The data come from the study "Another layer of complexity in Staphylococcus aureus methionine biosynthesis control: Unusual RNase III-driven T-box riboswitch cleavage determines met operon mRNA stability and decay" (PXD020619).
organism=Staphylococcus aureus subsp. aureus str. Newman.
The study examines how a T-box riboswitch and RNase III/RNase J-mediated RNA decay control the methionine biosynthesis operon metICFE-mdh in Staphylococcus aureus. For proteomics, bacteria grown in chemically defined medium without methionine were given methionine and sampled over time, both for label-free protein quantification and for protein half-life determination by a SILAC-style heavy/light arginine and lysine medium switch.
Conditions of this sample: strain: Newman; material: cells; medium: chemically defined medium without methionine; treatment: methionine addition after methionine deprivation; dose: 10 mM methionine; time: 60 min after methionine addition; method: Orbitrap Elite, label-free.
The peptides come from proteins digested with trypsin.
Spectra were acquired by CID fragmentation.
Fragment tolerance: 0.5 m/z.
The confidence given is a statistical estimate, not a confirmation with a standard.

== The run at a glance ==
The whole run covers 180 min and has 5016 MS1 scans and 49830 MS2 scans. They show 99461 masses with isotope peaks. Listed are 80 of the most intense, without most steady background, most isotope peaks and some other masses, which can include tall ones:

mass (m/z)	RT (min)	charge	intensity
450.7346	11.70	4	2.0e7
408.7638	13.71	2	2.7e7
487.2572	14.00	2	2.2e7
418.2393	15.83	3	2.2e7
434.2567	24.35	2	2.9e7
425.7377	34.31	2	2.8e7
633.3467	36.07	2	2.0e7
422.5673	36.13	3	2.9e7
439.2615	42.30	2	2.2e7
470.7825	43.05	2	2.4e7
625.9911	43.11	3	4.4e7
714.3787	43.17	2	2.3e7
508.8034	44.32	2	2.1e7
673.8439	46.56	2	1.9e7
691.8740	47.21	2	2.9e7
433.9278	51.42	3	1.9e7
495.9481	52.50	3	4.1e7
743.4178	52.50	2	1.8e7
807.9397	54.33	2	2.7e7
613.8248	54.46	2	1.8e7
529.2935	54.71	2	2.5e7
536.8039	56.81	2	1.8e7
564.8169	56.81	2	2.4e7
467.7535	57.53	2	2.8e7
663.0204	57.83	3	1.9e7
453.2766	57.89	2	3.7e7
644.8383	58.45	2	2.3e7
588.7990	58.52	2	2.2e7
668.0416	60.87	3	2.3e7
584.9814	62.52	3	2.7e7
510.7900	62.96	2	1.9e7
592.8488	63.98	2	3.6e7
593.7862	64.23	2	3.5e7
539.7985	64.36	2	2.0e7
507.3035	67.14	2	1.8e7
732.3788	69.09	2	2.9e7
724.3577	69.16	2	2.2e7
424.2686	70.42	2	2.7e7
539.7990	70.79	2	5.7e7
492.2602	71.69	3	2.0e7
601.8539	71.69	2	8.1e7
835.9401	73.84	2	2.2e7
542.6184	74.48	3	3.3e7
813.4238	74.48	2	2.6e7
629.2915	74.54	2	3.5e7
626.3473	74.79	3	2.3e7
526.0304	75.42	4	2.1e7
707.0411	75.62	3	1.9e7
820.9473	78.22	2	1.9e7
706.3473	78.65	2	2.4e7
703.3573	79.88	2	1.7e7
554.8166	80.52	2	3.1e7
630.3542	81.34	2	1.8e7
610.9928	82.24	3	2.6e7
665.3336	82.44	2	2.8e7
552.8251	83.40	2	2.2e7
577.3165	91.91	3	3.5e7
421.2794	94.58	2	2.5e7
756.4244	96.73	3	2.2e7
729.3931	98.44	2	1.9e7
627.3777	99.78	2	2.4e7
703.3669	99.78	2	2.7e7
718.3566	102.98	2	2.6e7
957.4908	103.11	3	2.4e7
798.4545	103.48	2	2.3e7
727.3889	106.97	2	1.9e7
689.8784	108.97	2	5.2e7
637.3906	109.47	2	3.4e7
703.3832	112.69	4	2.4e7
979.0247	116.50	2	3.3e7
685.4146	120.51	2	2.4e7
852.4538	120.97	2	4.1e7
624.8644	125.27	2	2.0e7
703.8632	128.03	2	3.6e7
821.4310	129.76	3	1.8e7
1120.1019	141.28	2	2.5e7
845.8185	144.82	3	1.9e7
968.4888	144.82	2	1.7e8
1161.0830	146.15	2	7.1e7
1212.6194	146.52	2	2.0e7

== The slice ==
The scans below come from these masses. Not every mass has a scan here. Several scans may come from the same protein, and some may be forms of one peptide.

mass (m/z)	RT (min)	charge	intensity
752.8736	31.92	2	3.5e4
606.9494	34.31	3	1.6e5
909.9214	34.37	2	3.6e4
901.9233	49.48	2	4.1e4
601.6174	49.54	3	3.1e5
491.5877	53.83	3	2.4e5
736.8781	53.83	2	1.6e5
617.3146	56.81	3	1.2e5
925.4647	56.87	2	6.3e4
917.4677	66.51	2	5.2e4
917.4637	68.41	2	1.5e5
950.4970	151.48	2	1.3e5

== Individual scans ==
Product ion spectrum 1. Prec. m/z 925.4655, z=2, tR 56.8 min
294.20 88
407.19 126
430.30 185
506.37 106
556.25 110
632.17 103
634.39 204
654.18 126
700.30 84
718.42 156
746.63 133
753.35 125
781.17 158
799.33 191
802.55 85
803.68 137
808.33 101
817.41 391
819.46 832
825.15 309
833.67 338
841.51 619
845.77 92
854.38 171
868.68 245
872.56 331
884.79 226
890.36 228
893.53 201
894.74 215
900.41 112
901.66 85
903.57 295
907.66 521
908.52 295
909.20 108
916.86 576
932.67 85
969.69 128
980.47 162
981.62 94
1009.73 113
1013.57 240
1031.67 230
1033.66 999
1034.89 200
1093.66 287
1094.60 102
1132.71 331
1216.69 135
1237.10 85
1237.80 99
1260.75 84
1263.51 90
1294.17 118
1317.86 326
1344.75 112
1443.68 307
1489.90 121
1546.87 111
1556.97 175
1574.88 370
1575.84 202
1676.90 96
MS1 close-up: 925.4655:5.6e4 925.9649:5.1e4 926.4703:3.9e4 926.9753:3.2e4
Peak identities:
| m/z | ion |
|---|---|
| 294.20 | y2 |
| 407.19 | y3 |
| 506.37 | y4 |
| 634.39 | y5 |
| 819.46 | y7 |
| 932.67 | y8 |
| 1033.66 | y9 |
| 1132.71 | y10 |
| 1260.75 | y11 |
| 1317.86 | y12 |
| 1489.90 | y14 |
| 781.17 | y15(2+) |
| 718.42 | b8 |
| 817.41 | b9 |
| 1031.67 | b11 |
| 1216.69 | b13 |
| 1344.75 | b14 |
| 1443.68 | b15 |
| 1556.97 | b16 |
| 802.55 | y7-17 |
| 700.30 | b8-18 |
| 799.33 | b9-18 |
| 900.41 | b10-18 |
| 1013.57 | b11-18 |
| 916.86 | parent-18(2+) |
Peptide candidates:
* AAM[Oxidation]AGDGQVTLGQQVIM[Oxidation]K, probability 99%
Protein: ATP-dependent protease subunit HslV (hslV, A6QGF3)

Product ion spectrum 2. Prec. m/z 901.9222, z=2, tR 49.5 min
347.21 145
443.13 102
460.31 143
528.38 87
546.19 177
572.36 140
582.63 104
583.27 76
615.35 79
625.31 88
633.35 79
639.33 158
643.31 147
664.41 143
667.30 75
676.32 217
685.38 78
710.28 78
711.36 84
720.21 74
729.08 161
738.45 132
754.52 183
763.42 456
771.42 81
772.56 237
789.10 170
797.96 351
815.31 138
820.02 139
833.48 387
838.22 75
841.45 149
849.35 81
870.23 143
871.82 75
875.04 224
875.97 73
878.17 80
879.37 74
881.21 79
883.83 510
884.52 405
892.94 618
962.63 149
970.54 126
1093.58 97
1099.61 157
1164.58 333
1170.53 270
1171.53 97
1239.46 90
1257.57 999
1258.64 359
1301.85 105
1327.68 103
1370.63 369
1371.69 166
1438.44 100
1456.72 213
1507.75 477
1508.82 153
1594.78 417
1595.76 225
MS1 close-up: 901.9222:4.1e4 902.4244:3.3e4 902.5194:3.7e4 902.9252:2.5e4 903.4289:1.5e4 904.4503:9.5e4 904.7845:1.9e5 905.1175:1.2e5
Peak identities:
| m/z | ion |
|---|---|
| 347.21 | y3 |
| 639.33 | y5 |
| 710.28 | y6 |
| 841.45 | y7 |
| 970.54 | y8 |
| 1099.61 | y9 |
| 1170.53 | y10 |
| 1257.57 | y11 |
| 1370.63 | y12 |
| 1507.75 | y13 |
| 754.52 | y13(2+) |
| 1594.78 | y14 |
| 797.96 | y14(2+) |
| 546.19 | b5 |
| 633.35 | b6 |
| 1093.58 | b10 |
| 1164.58 | b11 |
| 1327.68 | b12 |
| 664.41 | b12(2+) |
| 1456.72 | b13 |
| 729.08 | b13(2+) |
| 772.56 | b14(2+) |
| 789.10 | y14-18(2+) |
| 528.38 | b5-18 |
| 615.35 | b6-18 |
| 815.31 | b8-18 |
| 676.32 | a7 |
| 833.48 | b8 or y15(2+) |
| 892.94 | parent-18(2+) |
| 1171.53 | y10+i |
| 1258.64 | y11+i |
| 1371.69 | y12+i |
| 1508.82 | y13+i |
| 1595.76 | y14+i |
Peptide candidates:
* HASHLSAEEMAYESLK, probability 99%
Protein: ATP-dependent protease subunit HslV (hslV, A6QGF3)

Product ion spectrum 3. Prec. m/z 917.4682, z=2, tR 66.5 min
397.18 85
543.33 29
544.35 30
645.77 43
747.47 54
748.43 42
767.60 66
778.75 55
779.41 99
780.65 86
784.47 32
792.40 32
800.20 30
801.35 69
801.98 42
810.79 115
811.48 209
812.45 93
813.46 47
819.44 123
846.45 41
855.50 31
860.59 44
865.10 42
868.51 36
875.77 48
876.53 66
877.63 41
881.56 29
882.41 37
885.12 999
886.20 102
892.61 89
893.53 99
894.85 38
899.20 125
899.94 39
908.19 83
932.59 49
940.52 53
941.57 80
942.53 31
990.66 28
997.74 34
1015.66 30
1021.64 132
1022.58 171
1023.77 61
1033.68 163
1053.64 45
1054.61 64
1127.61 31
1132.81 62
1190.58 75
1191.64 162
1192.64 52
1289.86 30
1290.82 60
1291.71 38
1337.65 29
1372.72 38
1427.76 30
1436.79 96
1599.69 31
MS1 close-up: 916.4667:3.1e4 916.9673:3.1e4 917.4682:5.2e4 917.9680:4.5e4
Relative to scan 1, this peptide measures about 15.99 Da lighter. The peaks in common include scan 1's y7, y8, y9 and y10. Shifted by that mass: scan 1's b9 to 801.35, b15 to 1427.76.
Peak identities:
| m/z | ion |
|---|---|
| 819.44 | y7 |
| 932.59 | y8 |
| 1033.68 | y9 |
| 1132.81 | y10 |
| 846.45 | y16(2+) |
| 801.35 | b9 |
| 1427.76 | b15 |
| 784.47 | b9-17 |
| 1054.61 | b12-18 |
| 908.19 | parent-18(2+) |
Peptide candidates:
* AAMAGDGQVTLGQQVIM[Oxidation]K, probability 90%
Protein: ATP-dependent protease subunit HslV (hslV, A6QGF3)

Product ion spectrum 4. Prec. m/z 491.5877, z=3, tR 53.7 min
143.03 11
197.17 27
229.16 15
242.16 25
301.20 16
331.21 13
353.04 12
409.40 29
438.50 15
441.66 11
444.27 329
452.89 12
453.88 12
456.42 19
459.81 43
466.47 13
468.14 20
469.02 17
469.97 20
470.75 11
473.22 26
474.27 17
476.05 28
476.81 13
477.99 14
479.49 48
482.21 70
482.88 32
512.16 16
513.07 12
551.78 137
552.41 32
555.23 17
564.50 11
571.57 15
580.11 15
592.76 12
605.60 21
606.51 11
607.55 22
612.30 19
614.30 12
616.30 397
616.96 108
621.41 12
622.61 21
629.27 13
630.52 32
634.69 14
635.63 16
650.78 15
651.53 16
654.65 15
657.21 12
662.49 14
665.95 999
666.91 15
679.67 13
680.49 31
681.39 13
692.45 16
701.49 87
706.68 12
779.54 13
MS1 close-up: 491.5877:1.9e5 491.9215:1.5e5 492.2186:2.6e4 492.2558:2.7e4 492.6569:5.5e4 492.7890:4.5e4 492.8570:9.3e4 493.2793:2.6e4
Peak identities:
| m/z | ion |
|---|---|
| 459.81 | y7(2+) |
| 551.78 | y9(2+) |
| 616.30 | y10(2+) |
| 665.95 | y11(2+) |
| 444.27 | y11(3+) |
| 701.49 | y12(2+) |
| 468.14 | y12(3+) |
| 242.16 | b3 |
Peptide candidates:
* AAVELAQEWRGDK, probability 99%
Protein: ATP-dependent protease subunit HslV (hslV, A6QGF3)

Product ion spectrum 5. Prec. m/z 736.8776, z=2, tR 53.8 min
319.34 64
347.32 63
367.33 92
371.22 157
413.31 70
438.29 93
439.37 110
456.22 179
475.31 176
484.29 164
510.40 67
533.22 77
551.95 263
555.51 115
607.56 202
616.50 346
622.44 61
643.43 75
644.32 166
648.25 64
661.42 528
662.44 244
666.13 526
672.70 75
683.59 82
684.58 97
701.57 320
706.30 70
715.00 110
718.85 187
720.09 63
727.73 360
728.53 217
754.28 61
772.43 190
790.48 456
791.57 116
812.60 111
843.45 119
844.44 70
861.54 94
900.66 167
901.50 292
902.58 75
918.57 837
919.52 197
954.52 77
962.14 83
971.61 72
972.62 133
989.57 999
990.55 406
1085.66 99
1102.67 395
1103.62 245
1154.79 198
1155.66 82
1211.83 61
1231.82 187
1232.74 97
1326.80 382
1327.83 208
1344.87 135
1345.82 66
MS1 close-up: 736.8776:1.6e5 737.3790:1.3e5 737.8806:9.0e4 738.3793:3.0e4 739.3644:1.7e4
Same neutral mass as scan 4, at another charge and at about the same time. The peaks in common include that scan's y9(2+), y10(2+), y11(2+) and y12(2+).
Peak identities:
| m/z | ion |
|---|---|
| 319.34 | y3 |
| 475.31 | y4 |
| 661.42 | y5 |
| 790.48 | y6 |
| 918.57 | y7 |
| 989.57 | y8 |
| 1102.67 | y9 |
| 551.95 | y9(2+) |
| 1231.82 | y10 |
| 616.50 | y10(2+) |
| 666.13 | y11(2+) |
| 701.57 | y12(2+) |
| 371.22 | b4 |
| 484.29 | b5 |
| 555.51 | b6 |
| 683.59 | b7 |
| 812.60 | b8 |
| 1154.79 | b10 |
| 1211.83 | b11 |
| 1326.80 | b12 |
| 643.43 | y5-18 |
| 644.32 | y5-17 |
| 772.43 | y6-18 |
| 901.50 | y7-17 |
| 971.61 | y8-18 |
| 972.62 | y8-17 |
| 1085.66 | y9-17 |
| 607.56 | y10-18(2+) |
| 727.73 | parent-18(2+) |
| 662.44 | y5+i |
| 791.57 | y6+i |
| 902.58 | y7-17+i |
| 919.52 | y7+i |
| 990.55 | y8+i |
| 1103.62 | y9+i |
| 1155.66 | b10+i |
| 1232.74 | y10+i |
| 1327.83 | b12+i |
Peptide candidates:
* AAVELAQEWRGDK, probability 99%
Protein: ATP-dependent protease subunit HslV (hslV, A6QGF3)

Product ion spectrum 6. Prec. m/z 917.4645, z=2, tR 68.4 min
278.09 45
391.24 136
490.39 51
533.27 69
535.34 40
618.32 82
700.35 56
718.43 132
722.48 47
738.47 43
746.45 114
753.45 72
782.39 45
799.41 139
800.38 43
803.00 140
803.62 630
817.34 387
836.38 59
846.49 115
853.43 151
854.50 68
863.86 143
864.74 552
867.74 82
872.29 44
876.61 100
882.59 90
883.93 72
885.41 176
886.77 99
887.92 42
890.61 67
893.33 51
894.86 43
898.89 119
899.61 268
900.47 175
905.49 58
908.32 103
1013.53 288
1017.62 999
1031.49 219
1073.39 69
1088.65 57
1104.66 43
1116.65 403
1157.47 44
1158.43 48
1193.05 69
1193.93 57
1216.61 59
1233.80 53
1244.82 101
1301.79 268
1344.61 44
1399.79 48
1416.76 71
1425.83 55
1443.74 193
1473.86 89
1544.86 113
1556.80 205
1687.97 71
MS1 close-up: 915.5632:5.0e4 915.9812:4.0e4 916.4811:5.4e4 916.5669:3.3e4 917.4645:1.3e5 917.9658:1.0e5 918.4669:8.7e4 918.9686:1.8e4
Relative to scan 1, this peptide measures about 16.00 Da lighter. Recurring here: scan 1's b8, b9, b11, b13, b14, b15 and b16. Moved by the same mass: scan 1's y2 to 278.09, y3 to 391.24, y4 to 490.39, y5 to 618.32, y7 to 803.62.
Peak identities:
| m/z | ion |
|---|---|
| 278.09 | y2 |
| 391.24 | y3 |
| 490.39 | y4 |
| 618.32 | y5 |
| 746.45 | y6 |
| 803.62 | y7 |
| 1017.62 | y9 |
| 1116.65 | y10 |
| 1244.82 | y11 |
| 1301.79 | y12 |
| 1416.76 | y13 |
| 1473.86 | y14 |
| 1544.86 | y15 |
| 846.49 | y16(2+) |
| 533.27 | b6 |
| 718.43 | b8 |
| 817.34 | b9 |
| 1031.49 | b11 |
| 1088.65 | b12 |
| 1216.61 | b13 |
| 1344.61 | b14 |
| 1443.74 | b15 |
| 1556.80 | b16 |
| 1687.97 | b17 |
| 899.61 | y8-17 |
| 1399.79 | y13-17 |
| 700.35 | b8-18 |
| 799.41 | b9-18 |
| 1013.53 | b11-18 |
| 1425.83 | b15-18 |
| 908.32 | parent-18(2+) |
Peptide candidates:
* AAM[Oxidation]AGDGQVTLGQQVIMK, probability 99%
Protein: ATP-dependent protease subunit HslV (hslV, A6QGF3)

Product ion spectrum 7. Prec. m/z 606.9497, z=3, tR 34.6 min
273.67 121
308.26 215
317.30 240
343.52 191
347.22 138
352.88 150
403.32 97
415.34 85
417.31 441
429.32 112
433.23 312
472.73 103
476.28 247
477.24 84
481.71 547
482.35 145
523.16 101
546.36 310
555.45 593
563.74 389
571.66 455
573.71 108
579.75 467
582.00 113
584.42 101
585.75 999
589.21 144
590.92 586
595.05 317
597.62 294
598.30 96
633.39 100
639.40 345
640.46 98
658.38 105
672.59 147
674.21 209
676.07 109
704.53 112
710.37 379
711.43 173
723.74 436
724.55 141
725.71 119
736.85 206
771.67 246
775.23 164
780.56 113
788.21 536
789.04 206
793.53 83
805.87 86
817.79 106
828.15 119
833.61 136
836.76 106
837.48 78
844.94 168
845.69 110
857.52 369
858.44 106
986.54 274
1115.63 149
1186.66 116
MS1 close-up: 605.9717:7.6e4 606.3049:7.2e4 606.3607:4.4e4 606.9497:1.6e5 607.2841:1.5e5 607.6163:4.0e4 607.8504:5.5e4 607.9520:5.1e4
Compared with scan 2, the neutral mass is about 16.00 Da heavier. Recurring here: scan 2's b5, b6, y3, y5 and y6. Moved by the same mass, divided by the ion's charge: scan 2's b12(2+) to 672.59, b13(2+) to 736.85, b14(2+) to 780.56, y7 to 857.52, y8 to 986.54.
Peak identities:
| m/z | ion |
|---|---|
| 347.22 | y3 |
| 476.28 | y4 |
| 639.40 | y5 |
| 710.37 | y6 |
| 857.52 | y7 |
| 429.32 | y7(2+) |
| 986.54 | y8 |
| 1115.63 | y9 |
| 1186.66 | y10 |
| 805.87 | y14(2+) |
| 433.23 | b4 |
| 546.36 | b5 |
| 273.67 | b5(2+) |
| 633.39 | b6 |
| 317.30 | b6(2+) |
| 704.53 | b7 |
| 352.88 | b7(2+) |
| 417.31 | b8(2+) |
| 481.71 | b9(2+) |
| 555.45 | b10(2+) |
| 590.92 | b11(2+) |
| 672.59 | b12(2+) |
| 736.85 | b13(2+) |
| 780.56 | b14(2+) |
| 415.34 | b4-18 |
| 472.73 | b9-18(2+) |
| 582.00 | b11-18(2+) |
| 828.15 | b15-18(2+) |
| 477.24 | y4+i |
| 640.46 | y5+i |
| 711.43 | y6+i |
| 858.44 | y7+i |
Peptide candidates:
* HASHLSAEEM[Oxidation]AYESLK, probability 99%
Protein: ATP-dependent protease subunit HslV (hslV, A6QGF3)

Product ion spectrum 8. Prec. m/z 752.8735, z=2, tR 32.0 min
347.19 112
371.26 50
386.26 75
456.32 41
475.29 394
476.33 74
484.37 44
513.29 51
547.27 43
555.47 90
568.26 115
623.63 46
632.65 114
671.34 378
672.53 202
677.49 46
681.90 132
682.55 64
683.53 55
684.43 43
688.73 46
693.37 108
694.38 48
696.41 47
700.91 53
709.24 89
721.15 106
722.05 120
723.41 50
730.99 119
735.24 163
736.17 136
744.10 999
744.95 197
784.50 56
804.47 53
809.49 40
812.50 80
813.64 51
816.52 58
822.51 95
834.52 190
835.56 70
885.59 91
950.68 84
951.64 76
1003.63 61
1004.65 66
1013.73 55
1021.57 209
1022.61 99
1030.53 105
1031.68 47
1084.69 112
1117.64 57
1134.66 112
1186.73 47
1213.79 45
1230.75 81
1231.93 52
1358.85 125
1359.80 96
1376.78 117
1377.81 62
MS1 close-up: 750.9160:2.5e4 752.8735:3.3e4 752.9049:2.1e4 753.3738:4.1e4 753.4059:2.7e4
Against scan 5, the neutral mass is about 31.99 Da heavier. Recurring here: that scan's b4, b5, b6, b8 and y4. Moved by the same mass: scan 5's b10 to 1186.73, b12 to 1358.85, y5 to 693.37, y6 to 822.51, y7 to 950.68.
Peak identities:
| m/z | ion |
|---|---|
| 475.29 | y4 |
| 693.37 | y5 |
| 822.51 | y6 |
| 950.68 | y7 |
| 1021.57 | y8 |
| 1134.66 | y9 |
| 632.65 | y10(2+) |
| 681.90 | y11(2+) |
| 371.26 | b4 |
| 484.37 | b5 |
| 555.47 | b6 |
| 812.50 | b8 |
| 1030.53 | b9 |
| 1186.73 | b10 |
| 1358.85 | b12 |
| 804.47 | y6-18 |
| 1003.63 | y8-18 |
| 1117.64 | y9-17 |
| 456.32 | a5 |
| 784.50 | a8 |
| 744.10 | parent-18(2+) |
| 476.33 | y4+i |
| 694.38 | y5+i |
| 813.64 | b8+i |
| 1022.61 | y8+i |
| 1031.68 | b9+i |
| 1359.80 | b12+i |
Peptide candidates:
* AAVELAQEW[Dioxidation]RGDK, probability 90%
Protein: ATP-dependent protease subunit HslV (hslV, A6QGF3)

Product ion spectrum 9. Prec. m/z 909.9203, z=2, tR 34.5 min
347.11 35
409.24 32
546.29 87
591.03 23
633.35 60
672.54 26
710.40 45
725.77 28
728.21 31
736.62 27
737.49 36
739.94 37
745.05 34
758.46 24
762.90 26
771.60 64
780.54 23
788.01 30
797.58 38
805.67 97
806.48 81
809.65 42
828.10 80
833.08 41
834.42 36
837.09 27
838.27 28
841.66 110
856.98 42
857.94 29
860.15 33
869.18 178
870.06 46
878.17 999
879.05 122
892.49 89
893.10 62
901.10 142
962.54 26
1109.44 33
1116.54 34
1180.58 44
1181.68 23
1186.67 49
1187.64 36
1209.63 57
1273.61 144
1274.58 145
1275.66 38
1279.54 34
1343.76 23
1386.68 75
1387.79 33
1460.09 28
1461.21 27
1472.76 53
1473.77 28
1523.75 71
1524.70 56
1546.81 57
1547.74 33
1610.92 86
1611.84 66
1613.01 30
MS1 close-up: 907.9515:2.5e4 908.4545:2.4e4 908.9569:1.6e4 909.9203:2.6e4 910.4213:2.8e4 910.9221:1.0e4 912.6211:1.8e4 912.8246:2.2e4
The same neutral mass as scan 7, at another charge and at about the same time. The peaks in common include scan 7's b5, b6, y6, y10 and y14(2+).
Peak identities:
| m/z | ion |
|---|---|
| 710.40 | y6 |
| 1186.67 | y10 |
| 1273.61 | y11 |
| 1386.68 | y12 |
| 1523.75 | y13 |
| 1610.92 | y14 |
| 805.67 | y14(2+) |
| 841.66 | y15(2+) |
| 546.29 | b5 |
| 633.35 | b6 |
| 962.54 | b9 |
| 1109.44 | b10 |
| 1180.58 | b11 |
| 1343.76 | b12 |
| 1472.76 | b13 |
| 828.10 | b15-18(2+) |
| 901.10 | parent-18(2+) |
| 1181.68 | b11+i |
| 1187.64 | y10+i |
| 1274.58 | y11+i |
| 1387.79 | y12+i |
| 1473.77 | b13+i |
| 1524.70 | y13+i |
| 1611.84 | y14+i |
Peptide candidates:
* HASHLSAEEM[Oxidation]AYESLK, probability 99%
Protein: ATP-dependent protease subunit HslV (hslV, A6QGF3)

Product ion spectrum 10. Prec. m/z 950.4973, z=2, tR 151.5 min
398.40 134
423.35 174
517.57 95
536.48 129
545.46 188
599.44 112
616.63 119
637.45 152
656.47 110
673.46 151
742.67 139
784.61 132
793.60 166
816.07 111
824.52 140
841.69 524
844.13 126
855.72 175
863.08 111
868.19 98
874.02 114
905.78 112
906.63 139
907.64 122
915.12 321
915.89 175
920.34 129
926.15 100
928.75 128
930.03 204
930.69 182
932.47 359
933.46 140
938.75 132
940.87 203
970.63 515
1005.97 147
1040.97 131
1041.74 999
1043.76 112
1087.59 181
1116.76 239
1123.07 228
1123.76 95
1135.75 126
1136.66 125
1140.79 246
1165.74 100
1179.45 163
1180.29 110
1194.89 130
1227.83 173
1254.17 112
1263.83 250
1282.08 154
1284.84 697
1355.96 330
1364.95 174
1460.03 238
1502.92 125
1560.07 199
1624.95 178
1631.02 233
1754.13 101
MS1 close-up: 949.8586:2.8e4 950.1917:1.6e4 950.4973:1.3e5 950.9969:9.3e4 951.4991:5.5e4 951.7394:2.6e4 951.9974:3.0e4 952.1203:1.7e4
Peak identities:
| m/z | ion |
|---|---|
| 423.35 | y3 |
| 536.48 | y4 |
| 637.45 | y5 |
| 784.61 | y6 |
| 855.72 | y7 |
| 970.63 | y8 |
| 1041.74 | y9 |
| 1140.79 | y10 |
| 1227.83 | y11 |
| 1284.84 | y12 |
| 1355.96 | y13 |
| 1502.92 | y14 |
| 1560.07 | y15 |
| 1631.02 | y16 |
| 816.07 | y16(2+) |
| 398.40 | b4 |
| 545.46 | b5 |
| 616.63 | b6 |
| 673.46 | b7 |
| 930.69 | b10 |
| 1116.76 | b12 |
| 1263.83 | b13 |
| 1364.95 | b14 |
| 1624.95 | b16 |
| 1754.13 | b17 |
| 1123.76 | y10-17 |
| 742.67 | b8-18 |
| 841.69 | b9-18 |
| 1460.03 | b15-18 |
| 517.57 | a5 |
Peptide candidates:
* [Carbamidomethyl]-VLAGFAGSVADAFTLFEK, probability 70%
* other, probability 30%
Protein: ATP-dependent protease subunit HslV (hslV, A6QGF3), if the peptide is right

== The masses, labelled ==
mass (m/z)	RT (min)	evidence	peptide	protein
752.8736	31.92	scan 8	AAVELAQEW[Dioxidation]RGDK	hslV
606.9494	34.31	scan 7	HASHLSAEEM[Oxidation]AYESLK	hslV
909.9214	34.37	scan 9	HASHLSAEEM[Oxidation]AYESLK	hslV
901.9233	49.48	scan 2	HASHLSAEEMAYESLK	hslV
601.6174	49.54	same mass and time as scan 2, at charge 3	HASHLSAEEMAYESLK	hslV
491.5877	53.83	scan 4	AAVELAQEWRGDK	hslV
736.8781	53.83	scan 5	AAVELAQEWRGDK	hslV
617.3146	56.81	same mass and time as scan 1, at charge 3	AAM[Oxidation]AGDGQVTLGQQVIM[Oxidation]K	hslV
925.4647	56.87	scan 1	AAM[Oxidation]AGDGQVTLGQQVIM[Oxidation]K	hslV
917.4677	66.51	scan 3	AAMAGDGQVTLGQQVIM[Oxidation]K	hslV
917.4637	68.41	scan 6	AAM[Oxidation]AGDGQVTLGQQVIMK	hslV
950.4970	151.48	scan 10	[Carbamidomethyl]-VLAGFAGSVADAFTLFEK (uncertain)	hslV, if the peptide is right

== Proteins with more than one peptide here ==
- Scans 1, 2, 3, 4, 5, 6, 7, 8 and 9: 3 peptides of ATP-dependent protease subunit HslV (hslV, A6QGF3). These scans cover residues 20-37, 83-95 and 148-163 of its 181 residues. Scan 10 may belong here too.